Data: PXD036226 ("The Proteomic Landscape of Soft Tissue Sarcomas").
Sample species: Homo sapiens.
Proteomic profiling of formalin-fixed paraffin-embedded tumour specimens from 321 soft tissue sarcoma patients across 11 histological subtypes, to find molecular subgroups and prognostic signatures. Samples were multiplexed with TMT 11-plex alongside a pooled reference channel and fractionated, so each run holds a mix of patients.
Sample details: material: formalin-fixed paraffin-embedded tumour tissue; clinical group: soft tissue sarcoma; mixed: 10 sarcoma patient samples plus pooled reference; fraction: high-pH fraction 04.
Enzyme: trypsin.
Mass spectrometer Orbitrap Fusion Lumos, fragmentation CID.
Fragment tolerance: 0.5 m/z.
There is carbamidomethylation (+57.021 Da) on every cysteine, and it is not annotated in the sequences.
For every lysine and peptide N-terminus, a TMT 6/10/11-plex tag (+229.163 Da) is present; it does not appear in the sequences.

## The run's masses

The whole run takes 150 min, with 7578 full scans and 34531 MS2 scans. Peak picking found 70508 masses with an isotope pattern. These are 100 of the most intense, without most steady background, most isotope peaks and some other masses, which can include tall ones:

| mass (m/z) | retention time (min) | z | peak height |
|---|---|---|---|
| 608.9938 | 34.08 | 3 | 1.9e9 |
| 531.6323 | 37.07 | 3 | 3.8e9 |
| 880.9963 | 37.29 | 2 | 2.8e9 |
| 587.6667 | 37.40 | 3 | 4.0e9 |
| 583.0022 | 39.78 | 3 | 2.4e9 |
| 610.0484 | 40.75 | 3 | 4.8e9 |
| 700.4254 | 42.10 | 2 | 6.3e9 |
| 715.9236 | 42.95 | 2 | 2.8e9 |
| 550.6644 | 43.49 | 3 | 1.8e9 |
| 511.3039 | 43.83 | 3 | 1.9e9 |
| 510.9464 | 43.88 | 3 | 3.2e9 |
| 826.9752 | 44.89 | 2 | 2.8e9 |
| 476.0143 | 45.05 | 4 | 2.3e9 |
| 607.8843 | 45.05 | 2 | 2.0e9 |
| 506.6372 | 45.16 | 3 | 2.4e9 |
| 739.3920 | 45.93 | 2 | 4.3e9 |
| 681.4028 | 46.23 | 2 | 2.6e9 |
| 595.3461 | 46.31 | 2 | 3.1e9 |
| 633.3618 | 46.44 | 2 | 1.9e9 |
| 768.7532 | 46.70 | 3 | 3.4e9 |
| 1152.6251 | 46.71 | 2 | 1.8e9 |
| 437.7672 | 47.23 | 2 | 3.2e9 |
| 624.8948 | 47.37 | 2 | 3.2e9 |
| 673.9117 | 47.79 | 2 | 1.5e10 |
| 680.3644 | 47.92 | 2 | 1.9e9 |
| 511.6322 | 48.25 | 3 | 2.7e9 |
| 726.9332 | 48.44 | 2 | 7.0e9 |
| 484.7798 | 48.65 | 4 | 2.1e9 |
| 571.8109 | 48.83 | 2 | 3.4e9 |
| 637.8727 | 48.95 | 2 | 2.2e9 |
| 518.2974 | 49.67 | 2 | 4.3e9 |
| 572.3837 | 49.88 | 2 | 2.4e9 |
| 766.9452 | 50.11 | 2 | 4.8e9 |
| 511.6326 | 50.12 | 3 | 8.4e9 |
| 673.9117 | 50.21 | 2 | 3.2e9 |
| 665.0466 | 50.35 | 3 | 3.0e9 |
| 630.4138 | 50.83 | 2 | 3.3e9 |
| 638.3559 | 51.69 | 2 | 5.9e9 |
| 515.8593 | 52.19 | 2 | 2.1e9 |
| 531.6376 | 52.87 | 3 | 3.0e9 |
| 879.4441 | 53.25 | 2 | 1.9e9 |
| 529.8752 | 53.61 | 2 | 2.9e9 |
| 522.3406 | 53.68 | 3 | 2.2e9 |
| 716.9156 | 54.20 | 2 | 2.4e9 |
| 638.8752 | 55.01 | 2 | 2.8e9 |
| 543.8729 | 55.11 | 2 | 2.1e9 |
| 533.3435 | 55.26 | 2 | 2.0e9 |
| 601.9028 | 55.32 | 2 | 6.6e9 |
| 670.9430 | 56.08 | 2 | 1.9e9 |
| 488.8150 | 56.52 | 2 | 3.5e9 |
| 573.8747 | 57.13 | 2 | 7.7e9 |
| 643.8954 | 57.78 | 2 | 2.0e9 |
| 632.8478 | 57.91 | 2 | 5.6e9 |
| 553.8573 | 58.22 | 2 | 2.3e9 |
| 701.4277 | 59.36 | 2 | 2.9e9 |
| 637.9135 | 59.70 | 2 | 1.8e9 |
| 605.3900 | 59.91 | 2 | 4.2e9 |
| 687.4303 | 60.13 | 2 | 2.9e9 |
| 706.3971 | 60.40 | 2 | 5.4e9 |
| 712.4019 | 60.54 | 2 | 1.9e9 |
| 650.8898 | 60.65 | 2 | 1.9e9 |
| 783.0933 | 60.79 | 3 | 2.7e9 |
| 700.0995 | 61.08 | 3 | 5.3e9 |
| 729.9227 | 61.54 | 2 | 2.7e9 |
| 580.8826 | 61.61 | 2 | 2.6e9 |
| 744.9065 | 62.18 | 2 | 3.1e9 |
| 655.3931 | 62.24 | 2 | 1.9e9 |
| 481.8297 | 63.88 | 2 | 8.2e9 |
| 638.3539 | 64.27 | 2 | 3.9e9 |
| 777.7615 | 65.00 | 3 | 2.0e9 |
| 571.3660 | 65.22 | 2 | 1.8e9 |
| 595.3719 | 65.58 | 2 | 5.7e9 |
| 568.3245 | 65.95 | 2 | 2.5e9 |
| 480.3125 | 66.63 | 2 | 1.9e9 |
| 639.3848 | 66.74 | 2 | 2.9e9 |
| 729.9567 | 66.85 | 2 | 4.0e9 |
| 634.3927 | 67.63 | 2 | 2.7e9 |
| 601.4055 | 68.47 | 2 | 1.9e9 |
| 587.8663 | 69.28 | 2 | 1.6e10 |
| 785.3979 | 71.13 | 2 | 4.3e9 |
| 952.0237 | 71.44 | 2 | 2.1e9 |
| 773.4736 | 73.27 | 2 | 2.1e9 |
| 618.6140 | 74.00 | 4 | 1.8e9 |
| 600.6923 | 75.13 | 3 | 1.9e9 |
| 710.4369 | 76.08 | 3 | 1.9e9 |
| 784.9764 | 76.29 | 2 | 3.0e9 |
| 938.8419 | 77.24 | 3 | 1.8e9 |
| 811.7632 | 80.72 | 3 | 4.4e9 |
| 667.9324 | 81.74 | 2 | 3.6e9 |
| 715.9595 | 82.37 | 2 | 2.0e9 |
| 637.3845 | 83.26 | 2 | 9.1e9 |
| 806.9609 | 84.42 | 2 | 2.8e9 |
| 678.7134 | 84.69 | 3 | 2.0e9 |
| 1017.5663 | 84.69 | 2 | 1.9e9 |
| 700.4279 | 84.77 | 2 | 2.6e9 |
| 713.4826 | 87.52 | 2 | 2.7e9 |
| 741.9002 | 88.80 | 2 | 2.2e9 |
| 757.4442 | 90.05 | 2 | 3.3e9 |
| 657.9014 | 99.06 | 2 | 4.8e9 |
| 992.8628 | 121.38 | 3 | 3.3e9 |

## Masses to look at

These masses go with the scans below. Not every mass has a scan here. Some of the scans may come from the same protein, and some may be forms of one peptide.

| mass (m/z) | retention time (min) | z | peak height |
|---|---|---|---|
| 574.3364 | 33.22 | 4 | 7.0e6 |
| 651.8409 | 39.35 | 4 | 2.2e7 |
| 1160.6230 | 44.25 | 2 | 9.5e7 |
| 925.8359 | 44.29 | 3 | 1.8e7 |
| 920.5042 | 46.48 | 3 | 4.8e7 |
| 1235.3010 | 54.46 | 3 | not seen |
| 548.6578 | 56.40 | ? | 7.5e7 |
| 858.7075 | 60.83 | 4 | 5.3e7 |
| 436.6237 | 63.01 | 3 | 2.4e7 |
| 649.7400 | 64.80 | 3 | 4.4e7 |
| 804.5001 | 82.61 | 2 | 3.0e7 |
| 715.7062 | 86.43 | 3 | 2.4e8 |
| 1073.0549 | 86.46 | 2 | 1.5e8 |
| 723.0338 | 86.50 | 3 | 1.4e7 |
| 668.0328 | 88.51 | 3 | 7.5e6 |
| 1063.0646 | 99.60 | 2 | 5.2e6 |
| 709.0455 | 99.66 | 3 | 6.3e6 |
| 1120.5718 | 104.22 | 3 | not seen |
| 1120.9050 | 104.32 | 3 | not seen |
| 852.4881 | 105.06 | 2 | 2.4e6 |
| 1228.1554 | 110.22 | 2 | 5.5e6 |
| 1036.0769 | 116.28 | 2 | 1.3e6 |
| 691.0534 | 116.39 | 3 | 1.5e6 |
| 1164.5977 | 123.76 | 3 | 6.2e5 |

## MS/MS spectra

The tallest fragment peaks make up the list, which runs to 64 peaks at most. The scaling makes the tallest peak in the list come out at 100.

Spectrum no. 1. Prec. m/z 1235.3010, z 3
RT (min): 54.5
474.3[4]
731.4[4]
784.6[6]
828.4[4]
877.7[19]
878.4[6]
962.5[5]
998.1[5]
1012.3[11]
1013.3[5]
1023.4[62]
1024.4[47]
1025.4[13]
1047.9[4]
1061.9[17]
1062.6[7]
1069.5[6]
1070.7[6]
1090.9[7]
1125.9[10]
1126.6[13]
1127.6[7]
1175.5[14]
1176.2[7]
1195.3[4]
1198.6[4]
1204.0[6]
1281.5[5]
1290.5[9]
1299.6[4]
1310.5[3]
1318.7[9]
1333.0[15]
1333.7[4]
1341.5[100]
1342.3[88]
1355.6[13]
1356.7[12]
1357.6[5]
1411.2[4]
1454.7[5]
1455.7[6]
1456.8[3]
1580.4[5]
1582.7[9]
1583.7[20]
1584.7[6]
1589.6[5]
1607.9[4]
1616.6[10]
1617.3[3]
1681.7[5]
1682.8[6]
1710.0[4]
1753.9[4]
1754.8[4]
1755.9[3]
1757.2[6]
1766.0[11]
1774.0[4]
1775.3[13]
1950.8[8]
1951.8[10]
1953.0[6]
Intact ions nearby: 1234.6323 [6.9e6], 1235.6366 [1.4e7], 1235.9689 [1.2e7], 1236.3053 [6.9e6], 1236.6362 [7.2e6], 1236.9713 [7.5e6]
Peak identities:
474.3,y_4
731.4,y_7 +SGL
828.4,y_8 +P
1069.5,y_11 +PSG
1126.6,y_12 +G
1355.6,y_15 +GTA
1454.7,y_16 +V
1582.7,y_18 +GA
1681.7,y_19 +V
1950.8,y_22 +P(+15.99)GV
1333.0,y_27^2
1617.3,y_33^2
784.6,b_12^2
1753.9,b_14 +GE
877.7,b_14^2
962.5,b_16^2 +P(+15.99)G
1012.3,b_17^2 +V
1061.9,b_18^2 +V
1125.9,b_20^2 +GA
1175.5,b_21^2 +V
1127.6,y_12 isotope
1356.7,y_15 isotope
1682.8,y_19 isotope
1754.8,b_14 isotope
1951.8,y_22 isotope
Putative IDs:
1. GPSGP(+15.99)P(+15.99)GP(+15.99)DGNKGEP(+15.99)GVVGAVGTAGPSGPSGLP(+15.99)GER: 15%
2. GP(+15.99)SGPP(+15.99)GP(+15.99)DGNKGEP(+15.99)GVVGAVGTAGPSGPSGLP(+15.99)GER: 10%
3. GP(+15.99)SGP(+15.99)P(+15.99)GPDGNKGEP(+15.99)GVVGAVGTAGPSGPSGLP(+15.99)GER: 10%
4. something unlisted: 65%

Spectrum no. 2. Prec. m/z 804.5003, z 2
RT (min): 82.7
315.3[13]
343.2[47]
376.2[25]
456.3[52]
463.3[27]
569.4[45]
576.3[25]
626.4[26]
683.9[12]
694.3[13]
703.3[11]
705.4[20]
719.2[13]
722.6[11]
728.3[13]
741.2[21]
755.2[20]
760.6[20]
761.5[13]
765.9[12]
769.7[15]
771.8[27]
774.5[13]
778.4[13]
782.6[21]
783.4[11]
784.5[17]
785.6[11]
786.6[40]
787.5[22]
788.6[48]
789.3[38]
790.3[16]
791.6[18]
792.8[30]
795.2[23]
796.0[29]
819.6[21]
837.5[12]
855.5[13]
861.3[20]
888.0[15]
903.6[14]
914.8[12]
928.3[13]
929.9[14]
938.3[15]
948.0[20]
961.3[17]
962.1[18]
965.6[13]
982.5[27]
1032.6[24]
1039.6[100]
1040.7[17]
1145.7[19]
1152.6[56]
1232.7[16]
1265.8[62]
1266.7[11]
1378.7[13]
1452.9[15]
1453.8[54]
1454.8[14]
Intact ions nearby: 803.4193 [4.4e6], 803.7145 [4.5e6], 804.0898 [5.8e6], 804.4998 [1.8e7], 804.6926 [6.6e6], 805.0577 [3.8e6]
Peak identities:
376.2,y_1 +K
463.3,y_2 +S
576.3,y_3 +I
705.4,y_4 +E
819.6,y_5 +N
982.5,y_6 +Y
1039.6,y_7 +G
1152.6,y_8 +L
1265.8,y_9 +L
343.2,b_1 +L
456.3,b_2 +L
569.4,b_3 +L
626.4,b_4 +G
789.3,b_5 +Y
903.6,b_6 +N
1032.6,b_7 +E
1145.7,b_8 +I
1232.7,b_9 +S
315.3,a_1
790.3,b_5 isotope
1040.7,y_7 isotope
1266.7,y_9 isotope
Putative IDs:
1. LLLGYNEISK: 99%

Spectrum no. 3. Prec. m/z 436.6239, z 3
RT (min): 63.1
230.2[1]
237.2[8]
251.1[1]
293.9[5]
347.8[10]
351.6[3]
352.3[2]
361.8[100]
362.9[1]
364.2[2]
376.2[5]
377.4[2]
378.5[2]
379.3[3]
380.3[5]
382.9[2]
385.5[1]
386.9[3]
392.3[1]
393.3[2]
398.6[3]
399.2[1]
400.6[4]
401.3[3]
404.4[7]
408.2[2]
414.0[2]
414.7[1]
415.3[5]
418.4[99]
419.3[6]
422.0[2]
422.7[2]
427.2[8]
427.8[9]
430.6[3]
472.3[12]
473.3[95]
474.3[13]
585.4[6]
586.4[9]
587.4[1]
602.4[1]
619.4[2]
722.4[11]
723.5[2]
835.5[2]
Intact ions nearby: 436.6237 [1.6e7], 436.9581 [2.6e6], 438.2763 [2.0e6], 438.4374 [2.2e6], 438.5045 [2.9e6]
Peak identities:
376.2,y_1 +K
473.3,y_2 +P
237.2,y_2^2
586.4,y_3 +L
472.3,b_2 +LE
585.4,b_3 +L
722.4,b_4 +H
361.8,b_4^2
835.5,b_5 +L
418.4,b_5^2
474.3,y_2 isotope
587.4,y_3 isotope
Putative IDs:
1. LELHLPK: 99%

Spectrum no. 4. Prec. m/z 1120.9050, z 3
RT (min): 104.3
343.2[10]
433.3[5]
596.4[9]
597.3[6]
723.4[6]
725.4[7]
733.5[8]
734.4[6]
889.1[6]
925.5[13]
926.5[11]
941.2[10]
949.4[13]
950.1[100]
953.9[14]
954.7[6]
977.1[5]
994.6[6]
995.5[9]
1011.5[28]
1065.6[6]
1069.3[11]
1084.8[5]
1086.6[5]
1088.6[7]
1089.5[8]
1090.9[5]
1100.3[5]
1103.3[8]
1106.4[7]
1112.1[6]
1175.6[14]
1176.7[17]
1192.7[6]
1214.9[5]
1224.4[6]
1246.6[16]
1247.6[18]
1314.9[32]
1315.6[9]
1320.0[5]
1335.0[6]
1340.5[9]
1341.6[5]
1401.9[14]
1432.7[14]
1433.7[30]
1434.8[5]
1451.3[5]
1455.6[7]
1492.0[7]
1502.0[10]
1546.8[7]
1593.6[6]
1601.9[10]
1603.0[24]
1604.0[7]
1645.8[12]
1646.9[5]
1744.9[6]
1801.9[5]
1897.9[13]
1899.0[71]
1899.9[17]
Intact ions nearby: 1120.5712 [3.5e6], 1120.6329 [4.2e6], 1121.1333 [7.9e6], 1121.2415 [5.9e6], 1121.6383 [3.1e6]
Peak identities:
733.5,y_6
1335.0,y_9 +KED
1546.8,y_11 +VL
889.1,y_13^2 +TE
953.9,y_14^2 +E
1011.5,y_15^2 +D
1401.9,y_21^2
1451.3,y_22^2 +V
1502.0,y_23^2 +T
995.5,b_6
1340.5,b_9 +N(+0.98)DD
1455.6,b_10 +D
1192.7,b_16^2
1314.9,b_18^2 +ED
1492.0,b_21^2 +IIQ
1341.6,b_9 isotope
Putative IDs:
1. ETVYCLN(+0.98)DDDETEVLKEDIIQGFR: 45%
2. something unlisted: 55%

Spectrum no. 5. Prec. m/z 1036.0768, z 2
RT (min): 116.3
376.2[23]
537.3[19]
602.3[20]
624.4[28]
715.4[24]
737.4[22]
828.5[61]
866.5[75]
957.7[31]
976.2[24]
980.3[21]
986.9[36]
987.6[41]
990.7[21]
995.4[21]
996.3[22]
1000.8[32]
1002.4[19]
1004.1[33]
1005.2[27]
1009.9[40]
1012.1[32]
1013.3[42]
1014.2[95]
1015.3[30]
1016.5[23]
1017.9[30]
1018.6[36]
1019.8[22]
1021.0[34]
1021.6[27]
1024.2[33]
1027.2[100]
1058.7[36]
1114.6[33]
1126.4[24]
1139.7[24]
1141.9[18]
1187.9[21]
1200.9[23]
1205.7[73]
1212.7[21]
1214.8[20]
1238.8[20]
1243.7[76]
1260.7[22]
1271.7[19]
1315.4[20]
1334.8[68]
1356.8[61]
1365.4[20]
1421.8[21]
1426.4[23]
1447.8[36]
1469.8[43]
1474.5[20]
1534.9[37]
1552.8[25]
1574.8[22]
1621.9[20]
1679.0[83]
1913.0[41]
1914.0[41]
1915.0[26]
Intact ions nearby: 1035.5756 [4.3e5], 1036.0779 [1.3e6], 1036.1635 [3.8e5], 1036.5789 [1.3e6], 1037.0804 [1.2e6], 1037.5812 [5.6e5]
Peak identities:
602.3,y_5
715.4,y_6 +L
828.5,y_7 +L
957.7,y_8 +E
1058.7,y_9 +T
1205.7,y_10 +F
1334.8,y_11 +E
1447.8,y_12 +L
1534.9,y_13 +S
1621.9,y_14 +S
1679.0,y_15 +G
537.3,b_3 +YGS
624.4,b_4 +S
737.4,b_5 +L
866.5,b_6 +E
1114.6,b_8 +FT
1243.7,b_9 +E
1356.8,b_10 +L
1469.8,b_11 +L
995.4,b_7-18
1552.8,b_12-18
1027.2,prec-18^2
Putative IDs:
1. YGSSLEFTELLTLVNR: 99%

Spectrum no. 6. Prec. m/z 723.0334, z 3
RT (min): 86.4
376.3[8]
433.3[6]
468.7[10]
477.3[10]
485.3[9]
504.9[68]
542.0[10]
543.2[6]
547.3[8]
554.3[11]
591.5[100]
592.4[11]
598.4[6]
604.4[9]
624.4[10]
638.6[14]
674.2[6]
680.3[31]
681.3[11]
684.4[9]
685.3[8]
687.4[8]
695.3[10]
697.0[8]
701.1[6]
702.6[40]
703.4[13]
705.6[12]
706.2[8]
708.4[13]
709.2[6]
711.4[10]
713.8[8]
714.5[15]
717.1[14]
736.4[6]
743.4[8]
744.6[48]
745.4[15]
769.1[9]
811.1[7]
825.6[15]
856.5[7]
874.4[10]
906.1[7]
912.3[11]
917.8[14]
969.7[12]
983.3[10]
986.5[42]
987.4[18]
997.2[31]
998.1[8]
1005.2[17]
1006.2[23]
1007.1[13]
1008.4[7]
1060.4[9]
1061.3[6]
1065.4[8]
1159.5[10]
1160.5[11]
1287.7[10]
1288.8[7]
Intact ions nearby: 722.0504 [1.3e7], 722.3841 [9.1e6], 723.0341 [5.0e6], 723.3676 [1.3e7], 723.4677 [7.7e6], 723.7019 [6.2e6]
Peak identities:
680.3,y_6
1060.4,y_10
1159.5,y_11 +V
705.6,y_13^2 +ID(+21.98)
811.1,y_16^2 +GPG
547.3,b_3 +GFI
604.4,b_4 +G
1008.4,b_8
504.9,b_8^2
554.3,b_9^2 +V
638.6,b_11^2 +PA
744.6,b_13^2 +PD
997.2,b_18^2
874.4,y_8-18
717.1,prec-18^3
681.3,y_6 isotope
1061.3,y_10 isotope
Putative IDs:
1. GFIGPGIDVPAPDMSTGER and a sodium ion in place of a proton (+21.982 Da), position not fixed by the fragments: 40%
2. something unlisted: 60%

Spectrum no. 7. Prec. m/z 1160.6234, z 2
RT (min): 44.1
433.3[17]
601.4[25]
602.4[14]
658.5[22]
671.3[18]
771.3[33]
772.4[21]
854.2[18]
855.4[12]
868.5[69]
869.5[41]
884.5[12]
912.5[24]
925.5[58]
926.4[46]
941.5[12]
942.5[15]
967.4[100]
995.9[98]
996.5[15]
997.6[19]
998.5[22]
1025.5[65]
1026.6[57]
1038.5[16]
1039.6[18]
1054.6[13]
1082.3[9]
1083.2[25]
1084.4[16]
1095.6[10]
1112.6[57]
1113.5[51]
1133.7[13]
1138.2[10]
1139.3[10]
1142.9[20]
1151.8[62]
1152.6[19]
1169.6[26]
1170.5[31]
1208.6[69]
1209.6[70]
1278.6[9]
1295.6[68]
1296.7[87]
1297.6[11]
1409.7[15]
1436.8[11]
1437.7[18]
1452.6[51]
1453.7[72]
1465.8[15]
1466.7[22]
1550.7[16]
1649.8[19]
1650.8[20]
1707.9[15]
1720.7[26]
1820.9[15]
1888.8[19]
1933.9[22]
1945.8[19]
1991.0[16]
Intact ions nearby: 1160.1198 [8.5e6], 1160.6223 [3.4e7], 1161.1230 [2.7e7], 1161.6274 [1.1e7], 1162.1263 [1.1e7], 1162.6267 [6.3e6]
Peak identities:
433.3,y_2 +GK
601.4,y_4 +PA
658.5,y_5 +G
771.3,y_6 +P(+15.99)
868.5,y_7 +P
925.5,y_8 +G
1038.5,y_9 +P(+15.99)
1208.6,y_11 +GP(+15.99)
1295.6,y_12 +S
1465.8,y_14 +GI
1649.8,y_16 +PS
854.2,y_17^2 +G
967.4,y_19^2 +P(+15.99)P(+15.99)
995.9,y_20^2 +G
671.3,b_5
855.4,b_7 +PS
912.5,b_8 +G
1025.5,b_9 +I
1112.6,b_10 +S
1169.6,b_11 +G
1452.6,b_14 +P(+15.99)P(+15.99)G
1278.6,y_12-17
884.5,a_8
997.6,a_9
1151.8,prec-18^2
772.4,y_6 isotope
869.5,y_7 isotope
1650.8,y_16 isotope
Putative IDs:
1. TGP(+15.99)P(+15.99)GPSGISGP(+15.99)P(+15.99)GPP(+15.99)GPAGK: 40%
2. TGP(+15.99)P(+15.99)GPSGISGPP(+15.99)GP(+15.99)P(+15.99)GPAGK: 25%
3. something unlisted: 35%

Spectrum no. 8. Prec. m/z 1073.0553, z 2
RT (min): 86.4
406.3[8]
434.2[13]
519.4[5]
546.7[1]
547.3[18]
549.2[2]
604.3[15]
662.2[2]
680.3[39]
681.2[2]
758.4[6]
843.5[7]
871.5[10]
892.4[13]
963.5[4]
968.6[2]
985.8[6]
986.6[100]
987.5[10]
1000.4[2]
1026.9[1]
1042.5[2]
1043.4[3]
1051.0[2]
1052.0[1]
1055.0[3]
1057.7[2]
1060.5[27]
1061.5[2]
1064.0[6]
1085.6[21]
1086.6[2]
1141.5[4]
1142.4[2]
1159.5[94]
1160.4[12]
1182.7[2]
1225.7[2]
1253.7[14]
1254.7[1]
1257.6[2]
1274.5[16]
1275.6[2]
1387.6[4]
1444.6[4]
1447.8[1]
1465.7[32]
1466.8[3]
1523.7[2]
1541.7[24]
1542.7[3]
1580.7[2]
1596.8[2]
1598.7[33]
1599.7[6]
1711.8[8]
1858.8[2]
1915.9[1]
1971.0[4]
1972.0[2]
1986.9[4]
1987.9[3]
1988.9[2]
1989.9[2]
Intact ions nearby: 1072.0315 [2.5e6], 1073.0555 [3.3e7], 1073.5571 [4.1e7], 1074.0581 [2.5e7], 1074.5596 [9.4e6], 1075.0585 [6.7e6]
Peak identities:
549.2,y_5
680.3,y_6 +M
892.4,y_8 +PD
963.5,y_9 +A
1060.5,y_10 +P
1159.5,y_11 +V
1274.5,y_12 +D
1387.6,y_13 +I
1444.6,y_14 +G
1541.7,y_15 +P
1598.7,y_16 +G
1711.8,y_17 +I
434.2,b_2 +GF
547.3,b_3 +I
604.3,b_4 +G
758.4,b_6 +PG
871.5,b_7 +I
986.6,b_8 +D
1085.6,b_9 +V
1182.7,b_10 +P
1253.7,b_11 +A
1465.7,b_13 +PD
1596.8,b_14 +M
1971.0,b_18
662.2,y_6-18
1042.5,y_10-18
1043.4,y_10-17
1141.5,y_11-18
1257.6,y_12-17
1523.7,y_15-18
1580.7,y_16-18
968.6,b_8-18
1447.8,b_13-18
406.3,a_2
519.4,a_3
843.5,a_7
1057.7,a_9
1064.0,prec-18^2
681.2,y_6 isotope
987.5,b_8 isotope
1061.5,y_10 isotope
1086.6,b_9 isotope
1142.4,y_11-18 isotope
1160.4,y_11 isotope
1254.7,b_11 isotope
1275.6,y_12 isotope
1466.8,b_13 isotope
1542.7,y_15 isotope
1599.7,y_16 isotope
1972.0,b_18 isotope
Putative IDs:
1. GFIGPGIDVPAPDMSTGER: 99%

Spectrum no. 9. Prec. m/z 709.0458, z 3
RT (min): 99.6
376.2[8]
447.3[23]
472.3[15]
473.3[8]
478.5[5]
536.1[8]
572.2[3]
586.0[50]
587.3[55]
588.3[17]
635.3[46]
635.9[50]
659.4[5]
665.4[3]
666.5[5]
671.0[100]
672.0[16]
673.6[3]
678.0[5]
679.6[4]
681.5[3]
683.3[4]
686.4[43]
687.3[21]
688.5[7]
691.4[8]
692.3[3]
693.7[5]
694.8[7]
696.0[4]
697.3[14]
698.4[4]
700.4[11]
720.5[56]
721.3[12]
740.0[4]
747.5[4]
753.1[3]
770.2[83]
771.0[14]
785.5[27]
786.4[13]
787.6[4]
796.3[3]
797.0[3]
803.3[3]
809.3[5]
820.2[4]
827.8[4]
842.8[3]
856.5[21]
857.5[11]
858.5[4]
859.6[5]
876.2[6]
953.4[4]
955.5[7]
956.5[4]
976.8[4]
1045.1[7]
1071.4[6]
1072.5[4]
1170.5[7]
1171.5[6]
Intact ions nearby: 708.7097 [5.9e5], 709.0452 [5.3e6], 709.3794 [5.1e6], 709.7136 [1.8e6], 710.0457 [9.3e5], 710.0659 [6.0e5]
Peak identities:
472.3,y_4
587.3,y_5 +D
686.4,y_6 +V
785.5,y_7 +V
856.5,y_8 +A
955.5,y_9 +V
478.5,y_9^2
1071.4,b_7
1170.5,b_8 +V
586.0,b_8^2
635.3,b_9^2 +V
671.0,b_10^2 +A
720.5,b_11^2 +V
770.2,b_12^2 +V
588.3,y_5 isotope
687.3,y_6 isotope
786.4,y_7 isotope
857.5,y_8 isotope
1072.5,b_7 isotope
1171.5,b_8 isotope
Putative IDs:
1. EGETYFDVVAVVDPVTR: 99%

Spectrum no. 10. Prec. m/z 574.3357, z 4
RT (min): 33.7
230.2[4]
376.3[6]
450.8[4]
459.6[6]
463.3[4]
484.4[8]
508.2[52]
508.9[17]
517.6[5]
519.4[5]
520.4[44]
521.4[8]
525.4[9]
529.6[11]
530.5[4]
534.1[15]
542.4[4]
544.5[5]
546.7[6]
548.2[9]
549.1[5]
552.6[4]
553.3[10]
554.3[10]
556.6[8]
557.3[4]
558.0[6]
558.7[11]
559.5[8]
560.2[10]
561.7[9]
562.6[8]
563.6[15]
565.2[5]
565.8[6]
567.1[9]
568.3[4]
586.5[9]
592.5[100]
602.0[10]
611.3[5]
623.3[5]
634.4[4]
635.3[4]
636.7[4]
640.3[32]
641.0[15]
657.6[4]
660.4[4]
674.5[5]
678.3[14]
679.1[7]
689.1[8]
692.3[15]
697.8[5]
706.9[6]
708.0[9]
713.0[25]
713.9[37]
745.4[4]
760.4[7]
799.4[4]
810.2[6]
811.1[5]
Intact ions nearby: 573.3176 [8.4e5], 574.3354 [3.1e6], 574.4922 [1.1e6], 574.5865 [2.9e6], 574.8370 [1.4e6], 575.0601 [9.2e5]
Peak identities:
376.3,y_1 +K
463.3,y_2 +S
520.4,y_3 +G
635.3,y_4 +D
525.4,y_6^2 +GK
640.3,y_8^2 +TE
674.5,b_2 +KS
508.2,b_5^2 +PEN(+0.98)
558.7,b_6^2 +T
623.3,b_7^2 +E
592.5,b_10^3 +GKD
689.1,y_9-18^2
521.4,y_3 isotope
Putative IDs:
1. KSPEN(+0.98)TEGKDGSK: 98%

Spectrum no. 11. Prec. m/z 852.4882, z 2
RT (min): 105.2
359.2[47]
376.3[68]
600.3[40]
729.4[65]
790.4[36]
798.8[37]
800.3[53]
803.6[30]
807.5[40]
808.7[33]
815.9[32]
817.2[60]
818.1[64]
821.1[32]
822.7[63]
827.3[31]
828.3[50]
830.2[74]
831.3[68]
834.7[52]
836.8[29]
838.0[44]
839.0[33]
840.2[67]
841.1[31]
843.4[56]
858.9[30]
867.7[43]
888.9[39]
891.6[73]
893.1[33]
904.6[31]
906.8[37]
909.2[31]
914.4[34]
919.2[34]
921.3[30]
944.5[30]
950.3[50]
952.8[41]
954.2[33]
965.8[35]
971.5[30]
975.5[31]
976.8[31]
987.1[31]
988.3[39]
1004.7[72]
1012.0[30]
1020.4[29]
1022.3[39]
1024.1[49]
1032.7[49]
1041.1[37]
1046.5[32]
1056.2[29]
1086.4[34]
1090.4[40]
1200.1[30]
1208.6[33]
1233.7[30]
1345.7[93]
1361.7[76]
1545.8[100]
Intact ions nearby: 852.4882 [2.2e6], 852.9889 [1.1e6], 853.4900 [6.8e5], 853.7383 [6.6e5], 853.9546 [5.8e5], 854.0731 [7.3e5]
Peak identities:
359.2,y_3 +ALR
904.6,y_8
975.5,y_9 +A
1233.7,y_11 +EE
1361.7,y_12 +Q
600.3,b_3 +IQE
729.4,b_4 +E
800.3,b_5 +A
1345.7,b_10
843.4,prec-18^2
Putative IDs:
1. IQEEAGFLIDALR: 99%

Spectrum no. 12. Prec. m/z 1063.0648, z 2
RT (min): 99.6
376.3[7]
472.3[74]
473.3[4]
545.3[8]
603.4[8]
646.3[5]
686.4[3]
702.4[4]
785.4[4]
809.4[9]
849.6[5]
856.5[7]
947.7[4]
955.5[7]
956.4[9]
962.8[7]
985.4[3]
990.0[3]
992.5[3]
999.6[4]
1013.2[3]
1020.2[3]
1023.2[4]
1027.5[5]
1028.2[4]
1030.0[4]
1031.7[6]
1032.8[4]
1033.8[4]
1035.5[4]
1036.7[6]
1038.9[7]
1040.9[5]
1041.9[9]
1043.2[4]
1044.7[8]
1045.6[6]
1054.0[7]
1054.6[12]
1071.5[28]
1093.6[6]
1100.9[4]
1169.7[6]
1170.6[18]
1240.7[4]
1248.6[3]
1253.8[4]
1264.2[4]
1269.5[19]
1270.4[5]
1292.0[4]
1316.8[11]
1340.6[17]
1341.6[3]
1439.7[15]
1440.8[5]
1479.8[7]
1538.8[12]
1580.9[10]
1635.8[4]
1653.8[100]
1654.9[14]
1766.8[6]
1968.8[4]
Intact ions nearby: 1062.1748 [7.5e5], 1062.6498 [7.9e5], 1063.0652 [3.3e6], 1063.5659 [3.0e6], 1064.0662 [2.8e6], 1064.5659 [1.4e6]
Same neutral mass as scan 9, in a different charge state and at about the same time. The peaks in common include that scan's b_7, b_8, y_4, y_6, y_7, y_8 and y_9.
Peak identities:
472.3,y_4
686.4,y_6 +VD
785.4,y_7 +V
856.5,y_8 +A
955.5,y_9 +V
1054.6,y_10 +V
1169.7,y_11 +D
1316.8,y_12 +F
1479.8,y_13 +Y
1580.9,y_14 +T
1766.8,y_16 +GE
545.3,b_3 +EGE
646.3,b_4 +T
809.4,b_5 +Y
956.4,b_6 +F
1071.5,b_7 +D
1170.6,b_8 +V
1269.5,b_9 +V
1340.6,b_10 +A
1439.7,b_11 +V
1538.8,b_12 +V
1653.8,b_13 +D
1036.7,y_10-18
1635.8,b_13-18
1054.0,prec-18^2
473.3,y_4 isotope
1270.4,b_9 isotope
1341.6,b_10 isotope
1440.8,b_11 isotope
1654.9,b_13 isotope
Putative IDs:
1. EGETYFDVVAVVDPVTR: 99%

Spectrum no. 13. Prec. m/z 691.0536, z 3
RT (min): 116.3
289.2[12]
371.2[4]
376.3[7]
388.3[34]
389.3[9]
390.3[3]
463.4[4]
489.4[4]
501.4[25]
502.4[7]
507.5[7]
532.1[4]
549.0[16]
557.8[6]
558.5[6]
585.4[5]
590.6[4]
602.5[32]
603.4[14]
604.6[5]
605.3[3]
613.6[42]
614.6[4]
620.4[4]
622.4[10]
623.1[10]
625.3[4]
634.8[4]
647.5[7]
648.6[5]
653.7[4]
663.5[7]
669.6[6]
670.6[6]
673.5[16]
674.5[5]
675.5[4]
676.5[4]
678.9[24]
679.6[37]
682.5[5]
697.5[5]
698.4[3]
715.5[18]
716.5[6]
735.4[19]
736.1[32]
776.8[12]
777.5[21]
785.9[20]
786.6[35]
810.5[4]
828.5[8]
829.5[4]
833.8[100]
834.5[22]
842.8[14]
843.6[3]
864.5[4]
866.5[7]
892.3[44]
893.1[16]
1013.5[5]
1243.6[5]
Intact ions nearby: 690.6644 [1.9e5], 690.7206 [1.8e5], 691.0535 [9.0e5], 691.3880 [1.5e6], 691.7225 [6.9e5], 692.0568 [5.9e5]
Same neutral mass as scan 5, at another charge and at about the same time. Recurring here: scan 5's b_6, b_9, y_5, y_6 and y_7.
Peak identities:
289.2,y_2 +NR
388.3,y_3 +V
501.4,y_4 +L
602.5,y_5 +T
715.5,y_6 +L
828.5,y_7 +L
866.5,b_6
1013.5,b_7 +F
557.8,b_8^2 +T
1243.6,b_9 +E
622.4,b_9^2
678.9,b_10^2 +L
735.4,b_11^2 +L
785.9,b_12^2 +T
842.8,b_13^2 +L
892.3,b_14^2 +V
371.2,y_3-17
585.4,y_5-17
697.5,y_6-18
810.5,y_7-18
549.0,b_8-18^2
613.6,b_9-18^2
833.8,b_13-18^2
389.3,y_3 isotope
502.4,y_4 isotope
716.5,y_6 isotope
829.5,y_7 isotope
Putative IDs:
1. YGSSLEFTELLTLVNR: 99%

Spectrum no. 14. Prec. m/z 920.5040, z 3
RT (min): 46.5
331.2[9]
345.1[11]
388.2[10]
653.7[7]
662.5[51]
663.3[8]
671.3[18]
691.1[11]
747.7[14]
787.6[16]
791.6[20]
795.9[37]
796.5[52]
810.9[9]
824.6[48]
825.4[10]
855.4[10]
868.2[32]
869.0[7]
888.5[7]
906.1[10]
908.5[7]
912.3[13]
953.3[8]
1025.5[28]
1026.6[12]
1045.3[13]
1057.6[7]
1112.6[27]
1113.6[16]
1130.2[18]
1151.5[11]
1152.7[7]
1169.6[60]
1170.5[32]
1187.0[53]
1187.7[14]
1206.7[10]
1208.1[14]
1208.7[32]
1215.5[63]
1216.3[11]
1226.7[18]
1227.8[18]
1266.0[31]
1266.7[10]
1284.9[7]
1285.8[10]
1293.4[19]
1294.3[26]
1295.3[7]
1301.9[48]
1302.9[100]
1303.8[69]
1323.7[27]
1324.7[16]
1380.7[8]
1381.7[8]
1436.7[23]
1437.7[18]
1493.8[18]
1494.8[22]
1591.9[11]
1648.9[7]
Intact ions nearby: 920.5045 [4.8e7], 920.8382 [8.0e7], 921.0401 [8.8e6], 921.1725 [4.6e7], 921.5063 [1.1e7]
Peak identities:
345.1,y_3 +GLR
888.5,y_6 +GKE
1226.7,y_10
1323.7,y_11 +P
662.5,y_11^2
1380.7,y_12 +G
691.1,y_12^2
1493.8,y_13 +P(+15.99)
747.7,y_13^2
795.9,y_14^2 +P
824.6,y_15^2 +G
868.2,y_16^2 +S
953.3,y_18^2 +GI
1045.3,y_20^2 +PS
1130.2,y_22^2 +P(+15.99)G
1187.0,y_23^2 +P(+15.99)
791.6,y_23^3
1215.5,y_24^2 +G
331.2,b_1 +T
388.2,b_2 +G
671.3,b_5 +P(+15.99)P(+15.99)G
855.4,b_7 +PS
1025.5,b_9 +GI
1112.6,b_10 +S
1169.6,b_11 +G
1266.7,b_12 +P
1436.7,b_14 +P(+15.99)G
1208.1,b_22^2
1293.4,b_24^2 +GL
1151.5,b_11-18
1227.8,b_23-18^2
1026.6,b_9 isotope
1152.7,b_11-18 isotope
1170.5,b_11 isotope
1324.7,y_11 isotope
1381.7,y_12 isotope
1437.7,b_14 isotope
Putative IDs:
1. TGP(+15.99)P(+15.99)GPSGISGPP(+15.99)GPP(+15.99)GPAGKEGLR: 70%
2. something unlisted: 30%

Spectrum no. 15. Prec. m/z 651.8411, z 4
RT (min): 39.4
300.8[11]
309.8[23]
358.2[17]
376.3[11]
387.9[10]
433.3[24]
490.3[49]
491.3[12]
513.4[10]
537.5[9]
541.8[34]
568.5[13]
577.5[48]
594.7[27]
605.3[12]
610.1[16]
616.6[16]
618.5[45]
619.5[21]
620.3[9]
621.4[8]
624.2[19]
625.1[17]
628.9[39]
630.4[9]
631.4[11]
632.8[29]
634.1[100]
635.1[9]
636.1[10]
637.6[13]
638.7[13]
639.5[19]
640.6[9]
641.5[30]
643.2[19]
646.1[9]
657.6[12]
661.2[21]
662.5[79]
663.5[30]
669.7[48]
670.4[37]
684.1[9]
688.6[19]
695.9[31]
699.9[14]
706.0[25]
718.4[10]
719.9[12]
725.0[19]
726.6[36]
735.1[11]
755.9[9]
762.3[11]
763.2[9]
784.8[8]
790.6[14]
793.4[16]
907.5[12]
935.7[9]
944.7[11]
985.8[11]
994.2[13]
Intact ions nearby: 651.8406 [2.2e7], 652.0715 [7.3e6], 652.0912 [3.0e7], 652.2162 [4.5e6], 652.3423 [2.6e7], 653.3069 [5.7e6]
Peak identities:
376.3,y_1 +K
433.3,y_2 +G
490.3,y_3 +G
618.5,y_4 +Q
387.9,y_6^2 +GV
634.1,y_11^2
662.5,y_12^2 +G
726.6,y_13^2 +Q
762.3,y_14^2 +A
790.6,y_15^2 +G
358.2,b_2 +GA
577.5,b_11^2
641.5,b_12^2 +Q
669.7,b_13^2 +G
718.4,b_14^2 +P
944.7,b_19^2
994.2,b_20^2 +V
491.3,y_3 isotope
619.5,y_4 isotope
Putative IDs:
1. GAP(+15.99)GPDGNNGAQGPP(+15.99)GPQGVQGGK: 60%
2. something unlisted: 40%

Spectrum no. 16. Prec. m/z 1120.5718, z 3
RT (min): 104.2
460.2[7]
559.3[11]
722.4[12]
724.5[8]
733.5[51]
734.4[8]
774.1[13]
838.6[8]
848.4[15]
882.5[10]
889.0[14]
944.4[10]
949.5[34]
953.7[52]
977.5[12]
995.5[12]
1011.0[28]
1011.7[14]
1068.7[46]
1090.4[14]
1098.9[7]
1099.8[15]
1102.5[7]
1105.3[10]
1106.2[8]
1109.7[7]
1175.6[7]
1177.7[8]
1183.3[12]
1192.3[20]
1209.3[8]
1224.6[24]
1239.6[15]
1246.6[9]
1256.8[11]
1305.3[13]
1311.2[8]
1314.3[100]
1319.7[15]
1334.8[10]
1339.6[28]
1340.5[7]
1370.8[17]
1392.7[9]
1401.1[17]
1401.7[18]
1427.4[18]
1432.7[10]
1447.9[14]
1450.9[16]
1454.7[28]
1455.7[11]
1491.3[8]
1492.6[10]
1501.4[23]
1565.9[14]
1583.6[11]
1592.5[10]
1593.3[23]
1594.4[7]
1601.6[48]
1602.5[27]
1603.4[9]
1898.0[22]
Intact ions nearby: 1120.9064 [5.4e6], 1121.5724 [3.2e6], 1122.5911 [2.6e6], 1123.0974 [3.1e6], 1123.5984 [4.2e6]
Peak identities:
733.5,y_6
848.4,y_7 +D
1334.8,y_9 +KE
1447.9,y_10 +L
724.5,y_10^2
774.1,y_11^2 +V
838.6,y_12^2 +E
889.0,y_13^2 +T
953.7,y_14^2 +E
1011.0,y_15^2 +D
1068.7,y_16^2 +D
1239.6,y_19^2 +LND
1319.7,y_20^2 +C
1401.1,y_21^2 +Y
1450.9,y_22^2 +V
1501.4,y_23^2 +T
460.2,b_2 +ET
559.3,b_3 +V
722.4,b_4 +Y
882.5,b_5 +C
995.5,b_6 +L
1109.7,b_7 +N
1224.6,b_8 +D
1339.6,b_9 +D
1454.7,b_10 +D
1583.6,b_11 +E
1192.3,b_16^2
1256.8,b_17^2 +E
1314.3,b_18^2 +D
1370.8,b_19^2 +I
1427.4,b_20^2 +I
1491.3,b_21^2 +Q
1593.3,b_23^2 +GF
1305.3,b_18-18^2
977.5,y_8 or b_6-18
1183.3,y_18^2 or b_16-18^2
734.4,y_6 isotope
1340.5,b_9 isotope
1455.7,b_10 isotope
Putative IDs:
1. ETVYCLNDDDETEVLKEDIIQGFR: 99%

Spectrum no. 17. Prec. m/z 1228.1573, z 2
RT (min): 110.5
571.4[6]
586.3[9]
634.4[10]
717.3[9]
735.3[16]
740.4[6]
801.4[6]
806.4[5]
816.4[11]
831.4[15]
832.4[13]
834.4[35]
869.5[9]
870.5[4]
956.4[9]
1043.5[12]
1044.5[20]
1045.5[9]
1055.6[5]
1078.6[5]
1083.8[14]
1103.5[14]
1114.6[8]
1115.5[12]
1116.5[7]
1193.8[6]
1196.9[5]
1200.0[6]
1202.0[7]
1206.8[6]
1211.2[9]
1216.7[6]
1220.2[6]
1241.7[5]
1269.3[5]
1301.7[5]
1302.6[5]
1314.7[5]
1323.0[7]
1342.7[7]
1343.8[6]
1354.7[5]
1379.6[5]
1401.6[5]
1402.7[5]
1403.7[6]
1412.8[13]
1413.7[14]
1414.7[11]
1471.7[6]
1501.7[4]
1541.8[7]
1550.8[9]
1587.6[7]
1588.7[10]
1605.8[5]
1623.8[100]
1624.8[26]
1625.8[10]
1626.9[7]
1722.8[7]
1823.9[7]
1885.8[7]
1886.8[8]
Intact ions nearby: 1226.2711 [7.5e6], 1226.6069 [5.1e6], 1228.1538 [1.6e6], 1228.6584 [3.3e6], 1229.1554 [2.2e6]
Peak identities:
831.4,y_6
1043.5,y_8 +PD
1114.6,y_9 +A
1401.6,y_11 +TW
571.4,b_3 +LVE
869.5,b_6 +GLQ
1412.8,b_11
870.5,b_6 isotope
1402.7,y_11 isotope
1413.7,b_11 isotope
Putative IDs:
1. LVEGLQGQTWAPDWVEELR: 90%

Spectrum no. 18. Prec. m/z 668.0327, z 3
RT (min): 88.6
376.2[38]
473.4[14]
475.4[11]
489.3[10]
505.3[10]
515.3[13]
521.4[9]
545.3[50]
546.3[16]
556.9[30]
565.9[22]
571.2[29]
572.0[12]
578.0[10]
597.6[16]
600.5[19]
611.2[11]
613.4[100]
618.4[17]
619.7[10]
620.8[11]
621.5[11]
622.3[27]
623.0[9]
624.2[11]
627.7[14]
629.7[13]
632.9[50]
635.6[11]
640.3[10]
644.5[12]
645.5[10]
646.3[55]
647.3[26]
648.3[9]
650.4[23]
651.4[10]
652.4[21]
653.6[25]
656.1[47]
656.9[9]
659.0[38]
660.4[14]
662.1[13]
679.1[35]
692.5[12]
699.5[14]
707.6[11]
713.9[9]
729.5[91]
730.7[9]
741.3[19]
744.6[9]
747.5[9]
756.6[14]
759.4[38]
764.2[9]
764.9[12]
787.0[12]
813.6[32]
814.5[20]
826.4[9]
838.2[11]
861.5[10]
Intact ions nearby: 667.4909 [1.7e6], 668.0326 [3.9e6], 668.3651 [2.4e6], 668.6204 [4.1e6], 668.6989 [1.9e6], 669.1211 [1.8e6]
Peak identities:
545.3,y_5
646.3,y_6 +T
759.4,y_7 +L
787.0,y_14^2
565.9,b_8^2
622.3,b_9^2 +L
679.1,b_10^2 +L
729.5,b_11^2 +T
556.9,b_8-18^2
613.4,b_9-18^2
546.3,y_5 isotope
647.3,y_6 isotope
Putative IDs:
1. SLNN(+0.98)QIETLLTPEGSR: 35%
2. SLN(+0.98)NQIETLLTPEGSR: 25%
3. something unlisted: 40%

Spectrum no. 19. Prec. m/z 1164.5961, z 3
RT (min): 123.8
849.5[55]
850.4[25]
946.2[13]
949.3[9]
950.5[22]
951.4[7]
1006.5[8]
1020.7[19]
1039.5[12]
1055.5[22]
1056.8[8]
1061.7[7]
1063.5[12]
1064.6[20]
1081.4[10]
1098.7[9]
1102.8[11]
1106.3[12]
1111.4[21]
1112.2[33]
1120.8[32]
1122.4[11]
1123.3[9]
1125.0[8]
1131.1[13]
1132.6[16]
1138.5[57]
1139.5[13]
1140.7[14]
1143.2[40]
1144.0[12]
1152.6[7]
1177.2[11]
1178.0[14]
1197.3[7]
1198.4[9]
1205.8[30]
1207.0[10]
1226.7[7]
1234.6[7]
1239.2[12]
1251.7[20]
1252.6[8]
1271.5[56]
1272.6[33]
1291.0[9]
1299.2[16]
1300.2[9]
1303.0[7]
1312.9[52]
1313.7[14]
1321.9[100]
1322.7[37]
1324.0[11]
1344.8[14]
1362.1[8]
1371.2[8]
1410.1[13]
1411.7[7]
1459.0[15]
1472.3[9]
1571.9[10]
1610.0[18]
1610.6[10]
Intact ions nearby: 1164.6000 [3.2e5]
Peak identities:
849.5,y_6
950.5,y_7 +T
1081.4,y_8 +M
1138.5,y_9 +G
1251.7,y_10 +L
1131.1,y_19^2
1020.7,b_16^2
1120.8,b_18^2 +SI
1177.2,b_19^2 +L
1205.8,b_20^2 +G
1271.5,b_21^2 +M
1321.9,b_22^2 +T
1472.3,b_25^2 +PGF
1234.6,y_10-17
1312.9,b_22-18^2
850.4,y_6 isotope
951.4,y_7 isotope
1139.5,y_9 isotope
1252.6,y_10 isotope
Putative IDs:
1. GVFHGIENFIN(+0.98)EASYMSILGMTPGFGDK picked at isotope +1: 45%
2. GVFHGIEN(+0.98)FINEASYMSILGMTPGFGDK picked at isotope +1: 40%
3. something unlisted: 15%

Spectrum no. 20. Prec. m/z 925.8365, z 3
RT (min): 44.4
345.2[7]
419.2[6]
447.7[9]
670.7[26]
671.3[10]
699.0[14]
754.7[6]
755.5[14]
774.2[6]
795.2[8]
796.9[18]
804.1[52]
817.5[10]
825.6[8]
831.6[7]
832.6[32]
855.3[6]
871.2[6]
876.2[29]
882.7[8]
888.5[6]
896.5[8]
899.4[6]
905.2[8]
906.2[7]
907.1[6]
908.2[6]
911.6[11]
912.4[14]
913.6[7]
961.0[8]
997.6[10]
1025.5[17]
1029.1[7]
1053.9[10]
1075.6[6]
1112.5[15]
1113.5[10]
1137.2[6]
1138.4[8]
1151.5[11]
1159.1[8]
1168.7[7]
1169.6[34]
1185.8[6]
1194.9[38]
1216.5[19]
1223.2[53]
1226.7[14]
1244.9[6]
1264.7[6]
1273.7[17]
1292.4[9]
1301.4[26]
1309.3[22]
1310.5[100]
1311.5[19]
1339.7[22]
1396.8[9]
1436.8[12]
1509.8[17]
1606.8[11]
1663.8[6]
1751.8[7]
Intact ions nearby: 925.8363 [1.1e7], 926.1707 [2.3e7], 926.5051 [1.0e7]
Peak identities:
345.2,y_3 +GLR
831.6,y_5 +KE
888.5,y_6 +G
1226.7,y_10
1339.7,y_11 +P(+15.99)
1396.8,y_12 +G
699.0,y_12^2
1509.8,y_13 +P(+15.99)
755.5,y_13^2
1606.8,y_14 +P
804.1,y_14^2
1663.8,y_15 +G
832.6,y_15^2
876.2,y_16^2 +S
961.0,y_18^2 +GI
1138.4,y_22^2
1194.9,y_23^2 +P(+15.99)
796.9,y_23^3
1223.2,y_24^2 +G
671.3,b_5
855.3,b_7 +PS
912.4,b_8 +G
1025.5,b_9 +I
1112.5,b_10 +S
1169.6,b_11 +G
1436.8,b_14 +PP(+15.99)G
1216.5,b_22^2
1244.9,b_23^2 +G
1301.4,b_24^2 +L
795.2,y_14-18^2
1185.8,y_23-18^2
1292.4,b_24-18^2
997.6,a_9
1151.5,b_21^2 or b_11-18
913.6,b_8 isotope
1113.5,b_10 isotope
Putative IDs:
1. TGP(+15.99)P(+15.99)GPSGISGPP(+15.99)GP(+15.99)P(+15.99)GPAGKEGLR: 60%
2. TGPP(+15.99)GP(+15.99)SGISGPP(+15.99)GP(+15.99)P(+15.99)GPAGKEGLR: 5%
3. something unlisted: 35%

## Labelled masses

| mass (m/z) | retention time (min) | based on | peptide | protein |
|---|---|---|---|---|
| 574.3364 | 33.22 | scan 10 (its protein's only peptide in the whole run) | KSPEN(+0.98)TEGKDGSK | HMGN3 (rests on one peptide) |
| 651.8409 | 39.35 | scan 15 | GAP(+15.99)GPDGNNGAQGPP(+15.99)GPQGVQGGK (uncertain) | COL1A2, if the peptide is right |
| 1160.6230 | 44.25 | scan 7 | TGP(+15.99)P(+15.99)GPSGISGP(+15.99)P(+15.99)GPP(+15.99)GPAGK (only a guess) | COL1A2, if the peptide is right |
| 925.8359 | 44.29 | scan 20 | TGP(+15.99)P(+15.99)GPSGISGPP(+15.99)GP(+15.99)P(+15.99)GPAGKEGLR (uncertain) | COL1A2, if the peptide is right |
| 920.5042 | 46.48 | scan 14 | TGP(+15.99)P(+15.99)GPSGISGPP(+15.99)GPP(+15.99)GPAGKEGLR (uncertain) | COL1A2, if the peptide is right |
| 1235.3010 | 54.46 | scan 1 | GPSGP(+15.99)P(+15.99)GP(+15.99)DGNKGEP(+15.99)GVVGAVGTAGPSGPSGLP(+15.99)GER (only a guess) | COL1A2, if the peptide is right |
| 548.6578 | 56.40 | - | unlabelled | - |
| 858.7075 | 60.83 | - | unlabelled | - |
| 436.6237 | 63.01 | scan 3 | LELHLPK | SERPINA4 |
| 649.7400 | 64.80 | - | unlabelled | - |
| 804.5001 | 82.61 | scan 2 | LLLGYNEISK | OMD |
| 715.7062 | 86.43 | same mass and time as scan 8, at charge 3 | GFIGPGIDVPAPDMSTGER | GLUD1 |
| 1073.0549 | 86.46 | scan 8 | GFIGPGIDVPAPDMSTGER | GLUD1 |
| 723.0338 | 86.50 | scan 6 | GFIGPGIDVPAPDMSTGER, carrying a sodium ion in place of a proton (+21.982 Da) at an undetermined site (only a guess) | GLUD1, if the peptide is right |
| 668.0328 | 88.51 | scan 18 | SLNN(+0.98)QIETLLTPEGSR (only a guess) | COL1A2, if the peptide is right |
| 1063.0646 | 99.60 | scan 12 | EGETYFDVVAVVDPVTR | UGGT1 |
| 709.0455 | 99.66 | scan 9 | EGETYFDVVAVVDPVTR | UGGT1 |
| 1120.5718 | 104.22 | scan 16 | ETVYCLNDDDETEVLKEDIIQGFR | XRCC5 |
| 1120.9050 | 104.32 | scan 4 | ETVYCLN(+0.98)DDDETEVLKEDIIQGFR (only a guess) | XRCC5, if the peptide is right |
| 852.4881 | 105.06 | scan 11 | IQEEAGFLIDALR | CYP2A13 (or a close relative) |
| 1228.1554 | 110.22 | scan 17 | LVEGLQGQTWAPDWVEELR | ILVBL |
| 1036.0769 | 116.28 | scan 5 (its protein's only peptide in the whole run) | YGSSLEFTELLTLVNR | CASP6 (rests on one peptide) |
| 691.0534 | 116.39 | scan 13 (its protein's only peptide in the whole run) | YGSSLEFTELLTLVNR | CASP6 (rests on one peptide) |
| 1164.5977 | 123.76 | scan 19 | GVFHGIENFIN(+0.98)EASYMSILGMTPGFGDK picked at isotope +1 (uncertain) | GLUD1 |

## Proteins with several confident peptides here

- Scans 8 and 19: 2 peptides of Glutamate dehydrogenase 1, mitochondrial (GLUD1, P00367). These scans cover residues 213-231 and 275-302 of its 558 residues. Scan 6 may belong here too.